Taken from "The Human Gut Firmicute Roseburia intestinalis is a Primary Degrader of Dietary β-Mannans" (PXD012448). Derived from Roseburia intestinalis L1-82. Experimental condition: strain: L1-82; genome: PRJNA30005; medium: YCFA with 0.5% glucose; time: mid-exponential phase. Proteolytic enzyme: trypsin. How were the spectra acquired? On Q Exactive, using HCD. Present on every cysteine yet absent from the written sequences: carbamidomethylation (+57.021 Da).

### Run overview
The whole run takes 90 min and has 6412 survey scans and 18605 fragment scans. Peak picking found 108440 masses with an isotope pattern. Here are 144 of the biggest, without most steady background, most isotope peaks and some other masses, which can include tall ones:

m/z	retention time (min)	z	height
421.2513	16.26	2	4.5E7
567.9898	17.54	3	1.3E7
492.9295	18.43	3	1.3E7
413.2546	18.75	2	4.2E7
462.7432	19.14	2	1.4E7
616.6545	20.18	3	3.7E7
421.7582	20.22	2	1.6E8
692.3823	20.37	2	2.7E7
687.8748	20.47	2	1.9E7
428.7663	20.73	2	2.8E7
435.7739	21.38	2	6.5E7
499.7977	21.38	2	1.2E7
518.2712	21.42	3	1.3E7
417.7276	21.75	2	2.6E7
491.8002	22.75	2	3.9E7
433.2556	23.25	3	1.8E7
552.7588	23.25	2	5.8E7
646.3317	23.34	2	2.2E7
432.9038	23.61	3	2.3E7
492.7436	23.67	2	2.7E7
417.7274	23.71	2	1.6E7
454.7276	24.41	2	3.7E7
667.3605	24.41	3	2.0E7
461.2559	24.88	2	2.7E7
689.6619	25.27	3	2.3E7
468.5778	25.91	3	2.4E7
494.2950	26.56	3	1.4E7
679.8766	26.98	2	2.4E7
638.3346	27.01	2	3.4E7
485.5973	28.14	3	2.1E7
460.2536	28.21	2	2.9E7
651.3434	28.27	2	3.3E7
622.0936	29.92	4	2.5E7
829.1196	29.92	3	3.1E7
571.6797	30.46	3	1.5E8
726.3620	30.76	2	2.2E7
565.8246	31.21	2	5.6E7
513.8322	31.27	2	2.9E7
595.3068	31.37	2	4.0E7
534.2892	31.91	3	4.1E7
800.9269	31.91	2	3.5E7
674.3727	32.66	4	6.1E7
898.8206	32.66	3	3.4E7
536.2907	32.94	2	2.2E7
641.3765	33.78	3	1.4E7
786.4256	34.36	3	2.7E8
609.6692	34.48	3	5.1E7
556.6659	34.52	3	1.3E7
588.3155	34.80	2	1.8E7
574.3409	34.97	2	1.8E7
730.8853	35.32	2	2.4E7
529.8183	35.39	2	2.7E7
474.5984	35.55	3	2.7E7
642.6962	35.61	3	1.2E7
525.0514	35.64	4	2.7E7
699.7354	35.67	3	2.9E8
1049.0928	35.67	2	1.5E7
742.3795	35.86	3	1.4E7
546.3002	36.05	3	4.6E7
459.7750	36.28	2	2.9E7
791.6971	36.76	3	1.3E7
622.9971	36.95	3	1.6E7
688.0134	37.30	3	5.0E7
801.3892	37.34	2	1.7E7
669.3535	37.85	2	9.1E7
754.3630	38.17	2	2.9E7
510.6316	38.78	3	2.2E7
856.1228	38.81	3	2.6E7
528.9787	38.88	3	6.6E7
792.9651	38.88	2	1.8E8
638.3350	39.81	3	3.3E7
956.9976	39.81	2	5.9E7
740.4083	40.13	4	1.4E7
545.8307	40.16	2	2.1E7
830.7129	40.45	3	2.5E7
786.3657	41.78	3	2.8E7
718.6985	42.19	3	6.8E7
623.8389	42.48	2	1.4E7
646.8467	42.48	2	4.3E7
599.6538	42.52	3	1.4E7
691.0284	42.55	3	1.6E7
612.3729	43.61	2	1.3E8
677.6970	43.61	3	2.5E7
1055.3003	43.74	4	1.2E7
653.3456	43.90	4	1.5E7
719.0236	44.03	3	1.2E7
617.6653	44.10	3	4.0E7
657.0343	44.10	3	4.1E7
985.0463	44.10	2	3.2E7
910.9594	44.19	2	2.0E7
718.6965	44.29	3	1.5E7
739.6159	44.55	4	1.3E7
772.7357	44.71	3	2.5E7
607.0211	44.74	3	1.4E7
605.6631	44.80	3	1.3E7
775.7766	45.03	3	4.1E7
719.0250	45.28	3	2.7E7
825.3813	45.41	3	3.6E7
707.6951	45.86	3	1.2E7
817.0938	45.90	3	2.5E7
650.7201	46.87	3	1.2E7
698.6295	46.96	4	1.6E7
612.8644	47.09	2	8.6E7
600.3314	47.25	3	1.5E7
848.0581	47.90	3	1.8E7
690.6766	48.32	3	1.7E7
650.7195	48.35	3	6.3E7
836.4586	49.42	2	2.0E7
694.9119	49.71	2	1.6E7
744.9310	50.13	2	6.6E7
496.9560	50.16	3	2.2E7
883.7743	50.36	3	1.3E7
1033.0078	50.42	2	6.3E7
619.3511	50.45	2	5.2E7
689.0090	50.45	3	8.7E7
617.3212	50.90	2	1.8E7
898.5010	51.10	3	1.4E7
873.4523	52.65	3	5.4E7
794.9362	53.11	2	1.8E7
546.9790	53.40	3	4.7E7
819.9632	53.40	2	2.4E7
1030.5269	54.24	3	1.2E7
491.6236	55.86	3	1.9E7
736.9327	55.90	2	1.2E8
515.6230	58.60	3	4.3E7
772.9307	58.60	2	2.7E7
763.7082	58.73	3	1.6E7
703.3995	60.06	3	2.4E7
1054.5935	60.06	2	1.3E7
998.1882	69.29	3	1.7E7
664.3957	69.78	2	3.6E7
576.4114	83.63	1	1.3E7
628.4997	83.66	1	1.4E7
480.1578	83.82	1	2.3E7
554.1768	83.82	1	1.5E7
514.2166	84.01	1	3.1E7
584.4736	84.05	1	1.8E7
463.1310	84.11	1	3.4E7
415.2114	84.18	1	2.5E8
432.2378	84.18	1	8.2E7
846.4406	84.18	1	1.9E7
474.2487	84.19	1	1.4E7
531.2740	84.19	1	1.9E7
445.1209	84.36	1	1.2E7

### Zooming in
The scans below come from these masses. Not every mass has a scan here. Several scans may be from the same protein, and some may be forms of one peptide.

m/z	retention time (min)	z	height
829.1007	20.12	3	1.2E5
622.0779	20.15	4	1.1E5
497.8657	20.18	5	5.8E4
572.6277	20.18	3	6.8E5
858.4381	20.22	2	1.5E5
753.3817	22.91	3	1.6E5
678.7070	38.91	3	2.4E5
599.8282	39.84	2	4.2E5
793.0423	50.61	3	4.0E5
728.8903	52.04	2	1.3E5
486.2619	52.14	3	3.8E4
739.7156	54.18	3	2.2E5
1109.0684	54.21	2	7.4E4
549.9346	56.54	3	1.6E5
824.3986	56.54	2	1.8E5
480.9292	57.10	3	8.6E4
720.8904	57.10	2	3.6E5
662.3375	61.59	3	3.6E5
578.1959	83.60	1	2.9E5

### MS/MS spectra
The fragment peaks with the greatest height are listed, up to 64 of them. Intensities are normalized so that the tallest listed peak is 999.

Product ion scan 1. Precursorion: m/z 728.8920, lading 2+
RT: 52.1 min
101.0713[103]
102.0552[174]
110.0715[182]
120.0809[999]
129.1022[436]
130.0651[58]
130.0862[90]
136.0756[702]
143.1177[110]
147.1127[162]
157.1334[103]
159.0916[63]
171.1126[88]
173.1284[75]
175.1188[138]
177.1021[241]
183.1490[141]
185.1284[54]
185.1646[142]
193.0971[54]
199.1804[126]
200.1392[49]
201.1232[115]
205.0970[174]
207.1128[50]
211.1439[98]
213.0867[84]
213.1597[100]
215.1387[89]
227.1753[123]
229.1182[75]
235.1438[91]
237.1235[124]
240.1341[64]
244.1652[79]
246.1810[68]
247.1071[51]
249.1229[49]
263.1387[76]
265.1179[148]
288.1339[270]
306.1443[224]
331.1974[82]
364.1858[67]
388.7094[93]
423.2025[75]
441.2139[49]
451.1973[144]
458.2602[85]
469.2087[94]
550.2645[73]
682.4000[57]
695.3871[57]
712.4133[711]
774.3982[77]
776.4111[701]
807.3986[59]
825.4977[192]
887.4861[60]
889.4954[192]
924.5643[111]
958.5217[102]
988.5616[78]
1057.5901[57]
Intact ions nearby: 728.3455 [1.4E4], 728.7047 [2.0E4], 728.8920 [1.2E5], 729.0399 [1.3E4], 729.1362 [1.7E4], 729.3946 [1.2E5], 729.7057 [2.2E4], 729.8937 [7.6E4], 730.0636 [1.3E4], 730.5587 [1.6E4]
Fragment ions: 120.0809 is Imm-F; 136.0756 is Imm-Y; 175.1188 is y1; 177.1021 is a2; 183.1490 is internal IP-CO; 185.1646 is internal VI-CO; 205.0970 is b2; 211.1439 is internal IP; 213.1597 is internal VI; 235.1438 is internal YV-CO; 237.1235 is internal TY-CO; 247.1071 is internal TY-H2O; 249.1229 is internal FT; 263.1387 is internal YV; 265.1179 is internal TY; 288.1339 is b3-H2O; 306.1443 is b3; 364.1858 is internal TYV; 388.7094 is y6^2; 441.2139 is a4; 451.1973 is b4-H2O; 469.2087 is b4; 550.2645 is b5-H2O; 712.4133 is y6-CH4SO; 776.4111 is y6; 825.4977 is y7-CH4SO; 889.4954 is y7; 924.5643 is y8-CH4SO; 988.5616 is y8
Candidate: GFTYVIPPFM[+15.9949]IR (99%)

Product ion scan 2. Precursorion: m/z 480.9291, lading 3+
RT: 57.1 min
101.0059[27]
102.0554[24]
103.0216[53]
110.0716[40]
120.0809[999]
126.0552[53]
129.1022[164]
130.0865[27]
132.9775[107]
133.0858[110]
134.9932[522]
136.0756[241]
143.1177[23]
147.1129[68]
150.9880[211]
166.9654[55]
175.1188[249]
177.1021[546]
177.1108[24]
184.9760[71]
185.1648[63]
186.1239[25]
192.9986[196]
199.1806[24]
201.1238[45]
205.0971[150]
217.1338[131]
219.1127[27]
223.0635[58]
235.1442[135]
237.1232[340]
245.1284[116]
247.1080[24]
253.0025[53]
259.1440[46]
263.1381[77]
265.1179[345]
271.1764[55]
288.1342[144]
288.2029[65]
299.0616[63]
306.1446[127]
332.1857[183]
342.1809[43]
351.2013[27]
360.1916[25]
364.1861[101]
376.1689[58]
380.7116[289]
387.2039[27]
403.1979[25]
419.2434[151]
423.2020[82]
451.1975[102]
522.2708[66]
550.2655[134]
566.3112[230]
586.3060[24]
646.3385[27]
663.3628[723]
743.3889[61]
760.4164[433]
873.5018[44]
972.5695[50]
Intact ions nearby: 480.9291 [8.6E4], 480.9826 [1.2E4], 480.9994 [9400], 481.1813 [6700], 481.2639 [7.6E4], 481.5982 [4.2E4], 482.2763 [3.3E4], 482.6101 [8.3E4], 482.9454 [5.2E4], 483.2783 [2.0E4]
Compared with scan 1, the neutral mass is about 16.00 Da lighter. Recurring here: that scan's b2, b3 and y1. Moved by the same mass, divided by the ion's charge: scan 1's y6 to 760.4164, y6^2 to 380.7116, y7 to 873.5018, y8 to 972.5695.
Fragment ions: 120.0809 is Imm-F; 136.0756 is Imm-Y; 175.1188 is y1; 177.1021 is a2; 205.0971 is b2; 217.1338 is internal PF-CO; 235.1442 is internal YV-CO; 237.1232 is internal TY-CO; 245.1284 is internal PF; 247.1080 is internal TY-H2O; 263.1381 is internal YV; 265.1179 is internal TY; 271.1764 is y2-NH3; 288.1342 is b3-H2O; 288.2029 is y2; 306.1446 is b3; 332.1857 is y5^2; 342.1809 is internal PPF; 364.1861 is internal TYV; 376.1689 is internal PFM; 380.7116 is y6^2; 419.2434 is y3; 451.1975 is b4-H2O; 550.2655 is b5-H2O; 566.3112 is y4; 586.3060 is internal PPFMI; 646.3385 is y5-NH3; 663.3628 is y5; 743.3889 is y6-NH3; 760.4164 is y6; 873.5018 is y7; 972.5695 is y8
Candidate: GFTYVIPPFMIR (99%)

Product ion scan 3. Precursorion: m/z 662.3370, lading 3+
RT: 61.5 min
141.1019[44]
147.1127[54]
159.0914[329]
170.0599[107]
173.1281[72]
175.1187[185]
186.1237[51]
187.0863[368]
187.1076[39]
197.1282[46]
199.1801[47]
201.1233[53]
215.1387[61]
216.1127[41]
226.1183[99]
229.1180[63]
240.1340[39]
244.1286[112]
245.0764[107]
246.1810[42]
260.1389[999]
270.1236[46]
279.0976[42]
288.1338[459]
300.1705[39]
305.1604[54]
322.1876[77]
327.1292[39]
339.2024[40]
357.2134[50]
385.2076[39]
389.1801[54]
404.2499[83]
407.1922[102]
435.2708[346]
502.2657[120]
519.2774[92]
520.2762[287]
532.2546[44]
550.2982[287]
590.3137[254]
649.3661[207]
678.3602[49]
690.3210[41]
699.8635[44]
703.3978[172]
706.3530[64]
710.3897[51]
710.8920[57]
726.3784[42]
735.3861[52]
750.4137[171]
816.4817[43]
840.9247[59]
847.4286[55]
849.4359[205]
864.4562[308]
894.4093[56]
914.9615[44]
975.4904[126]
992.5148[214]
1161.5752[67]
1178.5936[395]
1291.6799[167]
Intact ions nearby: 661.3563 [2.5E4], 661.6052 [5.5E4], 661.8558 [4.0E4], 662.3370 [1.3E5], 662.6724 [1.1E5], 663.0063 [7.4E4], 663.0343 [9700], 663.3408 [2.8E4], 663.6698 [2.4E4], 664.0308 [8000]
Fragment ions: 159.0914 is Imm-W; 173.1281 is internal TV-CO; 175.1187 is y1; 201.1233 is internal TV; 229.1180 is internal DL; 244.1286 is internal DK; 260.1389 is a2; 270.1236 is b2-H2O; 279.0976 is internal YD; 288.1338 is b2; 300.1705 is internal LW; 305.1604 is y2-NH3; 322.1876 is y2; 357.2134 is internal DKL; 407.1922 is internal YDK; 435.2708 is y3; 520.2762 is internal YDKL; 550.2982 is y4; 649.3661 is y5; 710.3897 is y11^2; 710.8920 is y11^2 isotope; 750.4137 is y6; 840.9247 is y13-NH3^2; 847.4286 is y7-NH3; 849.4359 is y13^2; 864.4562 is y7; 992.5148 is y8; 1161.5752 is y9-NH3; 1178.5936 is y9; 1291.6799 is y10
Candidate: TWYDKLWQNTVDLFR (99%)

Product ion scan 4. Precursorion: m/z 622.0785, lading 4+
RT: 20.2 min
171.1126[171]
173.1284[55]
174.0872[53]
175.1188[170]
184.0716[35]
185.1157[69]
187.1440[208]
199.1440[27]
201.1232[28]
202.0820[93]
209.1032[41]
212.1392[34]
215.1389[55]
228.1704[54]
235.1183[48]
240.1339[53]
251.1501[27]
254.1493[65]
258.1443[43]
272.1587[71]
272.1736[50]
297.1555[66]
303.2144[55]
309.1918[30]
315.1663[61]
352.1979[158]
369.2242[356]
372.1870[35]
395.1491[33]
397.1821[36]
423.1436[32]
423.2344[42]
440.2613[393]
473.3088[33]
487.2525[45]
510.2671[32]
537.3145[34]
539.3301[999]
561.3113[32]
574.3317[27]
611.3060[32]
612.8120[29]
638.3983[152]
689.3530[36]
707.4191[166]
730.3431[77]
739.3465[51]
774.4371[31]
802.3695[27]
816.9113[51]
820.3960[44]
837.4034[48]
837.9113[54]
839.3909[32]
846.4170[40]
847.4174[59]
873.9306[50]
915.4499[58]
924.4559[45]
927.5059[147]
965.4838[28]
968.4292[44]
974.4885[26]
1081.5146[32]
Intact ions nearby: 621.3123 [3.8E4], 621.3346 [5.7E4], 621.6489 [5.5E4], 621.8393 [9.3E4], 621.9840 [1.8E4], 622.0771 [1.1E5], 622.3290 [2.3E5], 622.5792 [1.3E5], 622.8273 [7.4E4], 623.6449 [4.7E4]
Fragment ions: 171.1126 is internal VA; 173.1284 is internal TV-CO; 175.1188 is y1; 185.1157 is y3^2; 187.1440 is internal TL-CO; 199.1440 is internal VV; 201.1232 is internal TV; 209.1032 is internal AH; 215.1389 is internal TL; 228.1704 is b2; 272.1736 is y2; 352.1979 is y3-NH3; 369.2242 is y3; 423.2344 is y4-NH3; 440.2613 is y4; 487.2525 is b5; 510.2671 is internal KYFA; 539.3301 is y5; 638.3983 is y6; 816.9113 is b15^2; 873.9306 is b16^2; 915.4499 is b17-H2O^2; 924.4559 is b17^2; 965.4838 is b18-NH3^2
Candidate: VKGSDGNKYFAHTLNNTVVAPPR (90%)
Another precursor seems to contribute: NSIGYPHLNVK/2 at m/z 621.34, with 202.0820 is b2; 315.1663 is b3; 372.1870 is b4; 473.3088 is y4; 707.4191 is y6; 927.5059 is y8

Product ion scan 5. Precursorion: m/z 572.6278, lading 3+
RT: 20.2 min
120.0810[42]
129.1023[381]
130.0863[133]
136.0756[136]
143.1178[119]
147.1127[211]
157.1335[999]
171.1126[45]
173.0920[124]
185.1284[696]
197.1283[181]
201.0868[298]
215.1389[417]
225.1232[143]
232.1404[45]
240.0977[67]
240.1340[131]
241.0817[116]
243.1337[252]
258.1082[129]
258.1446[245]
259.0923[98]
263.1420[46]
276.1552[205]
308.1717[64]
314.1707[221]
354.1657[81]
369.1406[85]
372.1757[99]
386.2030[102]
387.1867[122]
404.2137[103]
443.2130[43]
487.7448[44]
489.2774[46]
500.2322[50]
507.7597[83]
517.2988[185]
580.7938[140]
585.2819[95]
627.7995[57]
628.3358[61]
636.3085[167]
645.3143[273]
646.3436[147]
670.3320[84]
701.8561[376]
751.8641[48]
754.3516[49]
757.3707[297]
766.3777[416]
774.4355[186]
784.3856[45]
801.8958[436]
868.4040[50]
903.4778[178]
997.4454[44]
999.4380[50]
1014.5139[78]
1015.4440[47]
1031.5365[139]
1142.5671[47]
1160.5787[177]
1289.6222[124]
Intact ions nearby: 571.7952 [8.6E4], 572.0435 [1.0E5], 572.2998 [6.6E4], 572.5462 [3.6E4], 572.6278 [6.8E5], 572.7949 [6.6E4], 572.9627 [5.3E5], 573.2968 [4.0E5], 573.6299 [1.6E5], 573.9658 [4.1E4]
Fragment ions: 129.1023 is y1-H2O; 130.0863 is y1-NH3; 147.1127 is y1; 157.1335 is a2; 173.0920 is internal AE-CO; 185.1284 is b2; 201.0868 is internal AE; 215.1389 is internal EL-CO; 225.1232 is internal EL-H2O; 240.0977 is internal EQ-H2O; 241.0817 is internal EE-H2O; 243.1337 is internal EL; 258.1082 is internal EQ; 258.1446 is y2-H2O; 259.0923 is internal EE; 276.1552 is y2; 314.1707 is b3; 354.1657 is internal ELE-H2O; 372.1757 is internal ELE; 386.2030 is y3-H2O; 387.1867 is y3-NH3; 404.2137 is y3; 443.2130 is internal AELE; 500.2322 is internal LEEQ; 507.7597 is y8-NH3^2; 517.2988 is y4; 580.7938 is y9^2; 628.3358 is y5-H2O; 636.3085 is y10-H2O^2; 645.3143 is y10^2; 646.3436 is y5; 701.8561 is y11^2; 757.3707 is y12-H2O^2; 766.3777 is y12^2; 774.4355 is y6; 801.8958 is y13^2; 903.4778 is y7; 1014.5139 is y8-NH3; 1031.5365 is y8; 1142.5671 is y9-H2O; 1160.5787 is y9; 1289.6222 is y10
Candidate: LAELEEQEKELQEK (99%)

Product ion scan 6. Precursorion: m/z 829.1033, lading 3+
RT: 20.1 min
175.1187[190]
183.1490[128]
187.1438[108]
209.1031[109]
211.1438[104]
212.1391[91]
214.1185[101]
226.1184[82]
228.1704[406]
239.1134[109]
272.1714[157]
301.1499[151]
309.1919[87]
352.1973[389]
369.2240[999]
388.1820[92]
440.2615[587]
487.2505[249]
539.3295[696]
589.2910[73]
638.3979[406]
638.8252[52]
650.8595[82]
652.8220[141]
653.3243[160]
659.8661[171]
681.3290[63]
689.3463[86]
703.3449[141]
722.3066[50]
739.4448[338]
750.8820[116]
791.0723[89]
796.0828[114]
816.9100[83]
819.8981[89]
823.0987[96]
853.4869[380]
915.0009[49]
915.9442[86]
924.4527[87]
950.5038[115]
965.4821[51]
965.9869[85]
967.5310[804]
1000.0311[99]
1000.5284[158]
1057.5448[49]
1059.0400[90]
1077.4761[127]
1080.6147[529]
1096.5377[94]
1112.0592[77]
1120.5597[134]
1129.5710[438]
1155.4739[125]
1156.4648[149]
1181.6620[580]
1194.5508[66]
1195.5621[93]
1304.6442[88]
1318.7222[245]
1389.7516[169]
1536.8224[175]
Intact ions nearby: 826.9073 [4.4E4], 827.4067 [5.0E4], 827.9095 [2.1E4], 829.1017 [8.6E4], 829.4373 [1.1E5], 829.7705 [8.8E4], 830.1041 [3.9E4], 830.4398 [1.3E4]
The same neutral mass as scan 4, at another charge and at about the same time. The peaks in common include that scan's b15^2, b17^2, y1, y2, y3, y4, y5 and y6.
Fragment ions: 175.1187 is y1; 209.1031 is internal AH; 211.1438 is b2-NH3; 228.1704 is b2; 239.1134 is internal HT; 272.1714 is y2; 352.1973 is y3-NH3; 369.2240 is y3; 388.1820 is internal KGSD; 440.2615 is y4; 487.2505 is b5; 539.3295 is y5; 638.3979 is y6; 650.8595 is y12-H2O^2; 652.8220 is b12^2; 653.3243 is b12^2 isotope; 659.8661 is y12^2; 703.3449 is b13^2; 739.4448 is y7; 750.8820 is b14-H2O^2; 796.0828 is y22^3; 816.9100 is b15^2; 823.0987 is prec-H2O^3; 853.4869 is y8; 915.9442 is b17-NH3^2; 924.4527 is b17^2; 950.5038 is y9-NH3; 965.4821 is b18-NH3^2; 965.9869 is b18-NH3^2 isotope; 967.5310 is y9; 1000.0311 is y18^2; 1000.5284 is y18^2 isotope; 1057.5448 is y19^2; 1059.0400 is b20^2; 1080.6147 is y10; 1096.5377 is b10; 1120.5597 is y21-H2O^2; 1129.5710 is y21^2; 1181.6620 is y11; 1304.6442 is b12; 1318.7222 is y12; 1389.7516 is y13; 1536.8224 is y14
Candidate: VKGSDGNKYFAHTLNNTVVAPPR (99%)

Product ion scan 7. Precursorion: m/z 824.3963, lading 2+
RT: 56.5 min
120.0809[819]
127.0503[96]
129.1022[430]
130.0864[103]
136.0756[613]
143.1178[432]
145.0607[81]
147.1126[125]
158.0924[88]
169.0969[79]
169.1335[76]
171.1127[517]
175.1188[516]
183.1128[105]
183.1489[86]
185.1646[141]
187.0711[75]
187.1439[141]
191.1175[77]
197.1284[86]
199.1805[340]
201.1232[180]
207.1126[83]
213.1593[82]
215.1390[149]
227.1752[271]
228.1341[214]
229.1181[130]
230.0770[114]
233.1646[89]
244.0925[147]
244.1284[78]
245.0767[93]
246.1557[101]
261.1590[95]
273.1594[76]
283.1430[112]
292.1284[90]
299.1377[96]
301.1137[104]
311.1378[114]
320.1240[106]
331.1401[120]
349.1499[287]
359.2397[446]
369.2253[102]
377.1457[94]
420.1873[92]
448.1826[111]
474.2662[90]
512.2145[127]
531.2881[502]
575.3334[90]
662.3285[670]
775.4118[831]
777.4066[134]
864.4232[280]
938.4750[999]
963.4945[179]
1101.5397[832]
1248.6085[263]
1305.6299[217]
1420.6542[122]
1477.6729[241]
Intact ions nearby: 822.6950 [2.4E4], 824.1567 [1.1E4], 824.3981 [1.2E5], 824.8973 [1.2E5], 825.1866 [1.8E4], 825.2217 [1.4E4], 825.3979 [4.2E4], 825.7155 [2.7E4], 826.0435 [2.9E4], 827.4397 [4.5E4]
Fragment ions: 120.0809 is Imm-F; 136.0756 is Imm-Y; 143.1178 is a2; 158.0924 is y1-NH3; 171.1127 is b2; 175.1188 is y1; 201.1232 is internal DI-CO; 228.1341 is b3; 229.1181 is internal DI; 230.0770 is internal GN[+0.9840]G; 244.0925 is internal AGN[+0.9840]; 246.1557 is y2; 283.1430 is internal FY-CO; 301.1137 is internal AGN[+0.9840]G; 311.1378 is internal FY; 320.1240 is internal N[+0.9840]GF; 359.2397 is y3; 377.1457 is internal GN[+0.9840]GF; 474.2662 is y4; 531.2881 is y5; 662.3285 is y6; 775.4118 is y7; 938.4750 is y8; 1101.5397 is y9; 1248.6085 is y10; 1305.6299 is y11; 1420.6542 is y12; 1477.6729 is y13
Candidate: VAGN[+0.9840]GFYYLMGDIAR (99%)

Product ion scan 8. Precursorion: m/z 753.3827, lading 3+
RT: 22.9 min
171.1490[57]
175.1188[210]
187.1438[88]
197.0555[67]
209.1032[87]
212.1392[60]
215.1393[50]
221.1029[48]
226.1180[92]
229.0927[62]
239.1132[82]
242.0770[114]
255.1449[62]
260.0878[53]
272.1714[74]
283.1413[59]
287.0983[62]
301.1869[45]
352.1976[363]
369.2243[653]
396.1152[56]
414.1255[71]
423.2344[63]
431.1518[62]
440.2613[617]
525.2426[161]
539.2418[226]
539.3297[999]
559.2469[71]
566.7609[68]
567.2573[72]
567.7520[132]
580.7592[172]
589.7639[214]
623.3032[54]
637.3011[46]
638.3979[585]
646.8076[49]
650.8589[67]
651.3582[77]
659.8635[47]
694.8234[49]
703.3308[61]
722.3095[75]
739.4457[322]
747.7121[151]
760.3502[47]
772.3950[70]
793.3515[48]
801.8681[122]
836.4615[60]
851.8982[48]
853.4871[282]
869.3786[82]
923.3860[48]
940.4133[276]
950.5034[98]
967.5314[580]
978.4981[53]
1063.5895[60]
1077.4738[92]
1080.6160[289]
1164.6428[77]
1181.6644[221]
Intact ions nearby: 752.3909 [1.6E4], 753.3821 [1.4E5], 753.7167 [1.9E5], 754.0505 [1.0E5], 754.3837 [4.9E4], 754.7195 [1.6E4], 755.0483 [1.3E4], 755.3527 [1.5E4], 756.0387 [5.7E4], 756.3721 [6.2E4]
Relative to scan 4, the neutral mass is about 227.16 Da lighter. Recurring here: scan 4's y1, y2, y3, y4, y5 and y6. Shifted by that mass, divided by the ion's charge: scan 4's b5 to 260.0878 (b3 here), b15^2 to 703.3308 (b13^2 here), b16^2 to 760.3502 (b14^2 here).
Fragment ions: 175.1188 is y1; 187.1438 is internal TL-CO; 209.1032 is internal AH; 215.1393 is internal TL; 221.1029 is internal HT-H2O; 229.0927 is internal NN; 239.1132 is internal HT; 242.0770 is b3-H2O; 255.1449 is y2-NH3; 260.0878 is b3; 272.1714 is y2; 287.0983 is internal DGN; 352.1976 is y3-NH3; 369.2243 is y3; 414.1255 is b5-NH3; 423.2344 is y4-NH3; 431.1518 is b5; 440.2613 is y4; 539.2418 is b10^2; 539.3297 is y5; 559.2469 is b6; 580.7592 is b11-H2O^2; 589.7639 is b11^2; 637.3011 is b12-H2O^2; 638.3979 is y6; 650.8589 is y12-H2O^2; 651.3582 is y12-H2O^2 isotope; 659.8635 is y12^2; 703.3308 is b13^2; 722.3095 is b7; 739.4457 is y7; 747.7121 is prec-NH3^3; 760.3502 is b14^2; 801.8681 is b15-H2O^2; 836.4615 is y8-NH3; 851.8982 is b16-NH3^2; 853.4871 is y8; 869.3786 is b8; 923.3860 is b9-NH3; 940.4133 is b9; 950.5034 is y9-NH3; 967.5314 is y9; 1063.5895 is y10-NH3; 1077.4738 is b10; 1080.6160 is y10; 1164.6428 is y11-NH3; 1181.6644 is y11
Candidate: GSDGNKYFAHTLNNTVVAPPR (99%)

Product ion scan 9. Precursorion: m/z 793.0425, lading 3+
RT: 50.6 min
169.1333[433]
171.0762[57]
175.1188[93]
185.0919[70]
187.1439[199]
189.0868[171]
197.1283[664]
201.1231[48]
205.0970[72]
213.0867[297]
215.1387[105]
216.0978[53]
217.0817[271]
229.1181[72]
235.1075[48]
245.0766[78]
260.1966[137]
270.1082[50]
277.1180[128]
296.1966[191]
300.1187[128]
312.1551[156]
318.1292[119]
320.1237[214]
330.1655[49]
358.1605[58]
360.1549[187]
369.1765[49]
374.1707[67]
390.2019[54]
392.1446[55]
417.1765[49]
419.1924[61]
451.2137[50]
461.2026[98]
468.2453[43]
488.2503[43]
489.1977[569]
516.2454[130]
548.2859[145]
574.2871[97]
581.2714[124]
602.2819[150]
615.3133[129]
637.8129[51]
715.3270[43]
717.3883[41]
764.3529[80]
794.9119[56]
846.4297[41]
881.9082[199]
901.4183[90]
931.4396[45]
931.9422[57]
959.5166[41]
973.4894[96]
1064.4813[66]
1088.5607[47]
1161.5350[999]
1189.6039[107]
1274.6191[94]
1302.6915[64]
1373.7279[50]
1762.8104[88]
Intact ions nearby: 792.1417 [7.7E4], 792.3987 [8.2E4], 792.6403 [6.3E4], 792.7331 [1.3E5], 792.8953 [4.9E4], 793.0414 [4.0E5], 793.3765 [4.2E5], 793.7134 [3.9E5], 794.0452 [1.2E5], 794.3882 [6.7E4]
Fragment ions: 175.1188 is y1; 205.0970 is b2; 270.1082 is internal GDP; 296.1966 is internal PVV; 312.1551 is internal DPV; 320.1237 is b3; 330.1655 is internal TDI; 360.1549 is internal PDF; 369.1765 is internal GDPV; 374.1707 is y6-NH3^2; 390.2019 is internal FEI; 392.1446 is internal DFE; 417.1765 is b4; 451.2137 is y7^2; 461.2026 is internal TDIM; 488.2503 is a5; 489.1977 is internal PDFE; 516.2454 is b5; 548.2859 is y4; 581.2714 is y9^2; 602.2819 is internal PDFEI; 615.3133 is b6; 637.8129 is y10^2; 764.3529 is y6; 881.9082 is y14^2; 901.4183 is y7; 931.4396 is y15^2; 931.9422 is y15^2 isotope; 1064.4813 is y8; 1161.5350 is y9; 1274.6191 is y10; 1762.8104 is y14
Candidate: FGDPVVPDFEIPYHTDIMER (99%)

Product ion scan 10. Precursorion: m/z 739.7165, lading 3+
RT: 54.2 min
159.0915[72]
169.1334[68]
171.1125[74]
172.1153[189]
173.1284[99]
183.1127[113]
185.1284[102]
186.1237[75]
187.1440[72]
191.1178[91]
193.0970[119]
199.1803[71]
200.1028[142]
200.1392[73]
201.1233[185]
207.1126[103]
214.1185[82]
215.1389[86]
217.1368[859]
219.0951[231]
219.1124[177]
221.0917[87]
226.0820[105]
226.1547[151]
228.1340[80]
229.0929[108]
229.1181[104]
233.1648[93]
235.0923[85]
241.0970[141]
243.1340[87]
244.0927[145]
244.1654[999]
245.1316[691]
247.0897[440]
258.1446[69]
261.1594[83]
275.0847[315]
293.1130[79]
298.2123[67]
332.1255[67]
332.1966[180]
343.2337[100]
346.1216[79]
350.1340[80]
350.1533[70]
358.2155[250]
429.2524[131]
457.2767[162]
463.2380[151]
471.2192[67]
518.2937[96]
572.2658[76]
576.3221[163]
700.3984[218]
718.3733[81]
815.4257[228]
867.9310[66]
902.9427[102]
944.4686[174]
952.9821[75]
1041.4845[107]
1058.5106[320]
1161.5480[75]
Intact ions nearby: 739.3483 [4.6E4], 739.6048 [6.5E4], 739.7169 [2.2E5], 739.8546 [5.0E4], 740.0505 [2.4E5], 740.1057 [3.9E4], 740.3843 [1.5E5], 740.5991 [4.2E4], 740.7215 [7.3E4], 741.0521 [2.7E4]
Fragment ions: 185.1284 is internal IA; 186.1237 is internal VN-CO; 191.1178 is internal AF-CO; 200.1392 is internal NL-CO; 214.1185 is internal VN; 215.1389 is internal LE-CO; 217.1368 is a2; 219.1124 is internal AF; 226.0820 is internal EN-H2O; 226.1547 is y2-H2O; 228.1340 is internal NL; 229.0929 is internal NN; 233.1648 is internal FL-CO; 243.1340 is internal LE; 244.0927 is internal EN; 244.1654 is y2; 245.1316 is b2; 261.1594 is internal FL; 298.2123 is internal LIA; 332.1966 is internal IAF; 343.2337 is y3; 358.2155 is b3; 429.2524 is b4; 457.2767 is y4; 471.2192 is internal LENN; 576.3221 is b5; 700.3984 is y7; 815.4257 is y8; 944.4686 is y9; 1041.4845 is y10-NH3; 1058.5106 is y10
Candidate: MLIAFLENNLNEDGSVNVPK (99%)

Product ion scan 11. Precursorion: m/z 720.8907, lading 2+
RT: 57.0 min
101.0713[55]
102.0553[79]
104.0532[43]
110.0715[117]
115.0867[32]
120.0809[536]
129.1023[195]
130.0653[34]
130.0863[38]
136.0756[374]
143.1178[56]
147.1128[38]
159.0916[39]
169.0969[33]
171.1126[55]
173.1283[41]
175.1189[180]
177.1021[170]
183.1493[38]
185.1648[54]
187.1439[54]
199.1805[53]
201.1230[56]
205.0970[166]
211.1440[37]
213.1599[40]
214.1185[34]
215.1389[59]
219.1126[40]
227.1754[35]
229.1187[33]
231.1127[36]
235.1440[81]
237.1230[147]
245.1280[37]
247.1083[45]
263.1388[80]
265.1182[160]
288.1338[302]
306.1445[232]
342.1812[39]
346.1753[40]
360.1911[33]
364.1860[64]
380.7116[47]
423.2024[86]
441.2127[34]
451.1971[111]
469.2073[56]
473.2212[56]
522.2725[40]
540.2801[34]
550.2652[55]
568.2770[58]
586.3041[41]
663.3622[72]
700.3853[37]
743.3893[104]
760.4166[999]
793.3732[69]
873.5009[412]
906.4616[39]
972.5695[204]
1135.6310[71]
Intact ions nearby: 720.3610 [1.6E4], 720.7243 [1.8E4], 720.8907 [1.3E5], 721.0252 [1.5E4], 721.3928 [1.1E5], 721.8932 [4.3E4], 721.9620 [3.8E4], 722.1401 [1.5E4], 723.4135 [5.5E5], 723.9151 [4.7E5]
The same neutral mass as scan 2, in a different charge state and at about the same time. Shared peaks include that scan's b2, b3, y1, y5, y6, y6^2, y7 and y8.
Fragment ions: 104.0532 is Imm-M; 120.0809 is Imm-F; 136.0756 is Imm-Y; 175.1189 is y1; 177.1021 is a2; 183.1493 is internal IP-CO; 185.1648 is internal VI-CO; 205.0970 is b2; 211.1440 is internal IP; 213.1599 is internal VI; 235.1440 is internal YV-CO; 237.1230 is internal TY-CO; 245.1280 is internal PF; 247.1083 is internal TY-H2O; 263.1388 is internal YV; 265.1182 is internal TY; 288.1338 is b3-H2O; 306.1445 is b3; 342.1812 is internal PPF; 346.1753 is internal TYV-H2O; 364.1860 is internal TYV; 380.7116 is y6^2; 441.2127 is a4; 451.1971 is b4-H2O; 469.2073 is b4; 473.2212 is internal PPFM; 540.2801 is a5; 550.2652 is b5-H2O; 568.2770 is b5; 586.3041 is internal PPFMI; 663.3622 is y5; 743.3893 is y6-NH3; 760.4166 is y6; 873.5009 is y7; 972.5695 is y8; 1135.6310 is y9
Candidate: GFTYVIPPFMIR (99%)

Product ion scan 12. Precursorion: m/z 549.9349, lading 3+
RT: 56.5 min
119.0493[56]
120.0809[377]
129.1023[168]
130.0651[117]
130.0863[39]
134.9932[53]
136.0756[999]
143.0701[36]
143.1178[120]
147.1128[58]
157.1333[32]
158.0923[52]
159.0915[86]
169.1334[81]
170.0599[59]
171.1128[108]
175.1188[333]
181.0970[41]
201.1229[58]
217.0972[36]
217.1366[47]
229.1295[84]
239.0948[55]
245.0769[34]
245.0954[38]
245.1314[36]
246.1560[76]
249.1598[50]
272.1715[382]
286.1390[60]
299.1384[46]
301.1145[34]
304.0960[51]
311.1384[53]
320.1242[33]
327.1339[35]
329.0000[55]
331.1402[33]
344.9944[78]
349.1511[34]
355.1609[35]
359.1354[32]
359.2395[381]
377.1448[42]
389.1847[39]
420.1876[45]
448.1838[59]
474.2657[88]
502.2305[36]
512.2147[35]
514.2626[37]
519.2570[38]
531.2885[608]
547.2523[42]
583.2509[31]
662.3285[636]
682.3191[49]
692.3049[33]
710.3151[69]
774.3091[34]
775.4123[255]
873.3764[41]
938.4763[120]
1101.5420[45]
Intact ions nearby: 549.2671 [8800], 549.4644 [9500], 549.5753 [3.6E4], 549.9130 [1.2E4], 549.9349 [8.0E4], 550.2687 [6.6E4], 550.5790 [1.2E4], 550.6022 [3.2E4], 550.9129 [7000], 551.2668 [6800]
The same neutral mass as scan 7, at another charge and at about the same time. The peaks in common include that scan's y2, y3, y4, y5, y6, y7, y8 and y9.
Fragment ions: 120.0809 is Imm-F; 136.0756 is Imm-Y; 143.1178 is a2; 158.0923 is y1-NH3; 171.1128 is b2; 175.1188 is y1; 217.1366 is internal LM-CO; 229.1295 is y2-NH3; 245.1314 is internal LM; 246.1560 is y2; 286.1390 is internal GDI; 299.1384 is internal YY-CO; 301.1145 is internal AGN[+0.9840]G; 304.0960 is internal MGD; 311.1384 is internal FY; 320.1242 is internal N[+0.9840]GF; 327.1339 is internal YY; 359.2395 is y3; 377.1448 is internal GN[+0.9840]GF; 474.2657 is y4; 514.2626 is y5-NH3; 519.2570 is a6; 531.2885 is y5; 547.2523 is b6; 662.3285 is y6; 682.3191 is a7; 692.3049 is b7-H2O; 710.3151 is b7; 775.4123 is y7; 873.3764 is b8; 938.4763 is y8; 1101.5420 is y9
Candidate: VAGN[+0.9840]GFYYLMGDIAR (95%)

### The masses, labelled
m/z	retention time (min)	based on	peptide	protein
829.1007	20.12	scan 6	VKGSDGNKYFAHTLNNTVVAPPR	serS
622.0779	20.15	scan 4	VKGSDGNKYFAHTLNNTVVAPPR	serS
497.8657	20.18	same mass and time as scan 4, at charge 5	VKGSDGNKYFAHTLNNTVVAPPR	serS
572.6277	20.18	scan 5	LAELEEQEKELQEK	serS
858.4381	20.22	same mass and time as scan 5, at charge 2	LAELEEQEKELQEK	serS
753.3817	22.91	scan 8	GSDGNKYFAHTLNNTVVAPPR	serS
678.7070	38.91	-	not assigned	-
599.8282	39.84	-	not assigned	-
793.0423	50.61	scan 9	FGDPVVPDFEIPYHTDIMER	serS
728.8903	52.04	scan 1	GFTYVIPPFM[+15.9949]IR	serS
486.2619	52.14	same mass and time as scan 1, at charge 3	GFTYVIPPFM[+15.9949]IR	serS
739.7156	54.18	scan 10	MLIAFLENNLNEDGSVNVPK	serS
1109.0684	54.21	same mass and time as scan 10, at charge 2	MLIAFLENNLNEDGSVNVPK	serS
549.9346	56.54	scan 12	VAGN[+0.9840]GFYYLMGDIAR	serS
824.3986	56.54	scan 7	VAGN[+0.9840]GFYYLMGDIAR	serS
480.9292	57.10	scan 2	GFTYVIPPFMIR	serS
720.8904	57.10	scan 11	GFTYVIPPFMIR	serS
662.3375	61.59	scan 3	TWYDKLWQNTVDLFR	serS
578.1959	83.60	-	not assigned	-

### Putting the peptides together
- Scans 1, 2, 3, 4, 5, 6, 7, 8, 9, 10, 11 and 12: 8 peptides of Serine--tRNA ligase (serS, C7G6M6). These scans cover residues 87-100, 131-150, 162-176, 193-204, 300-314 and 371-413 of its 429 residues.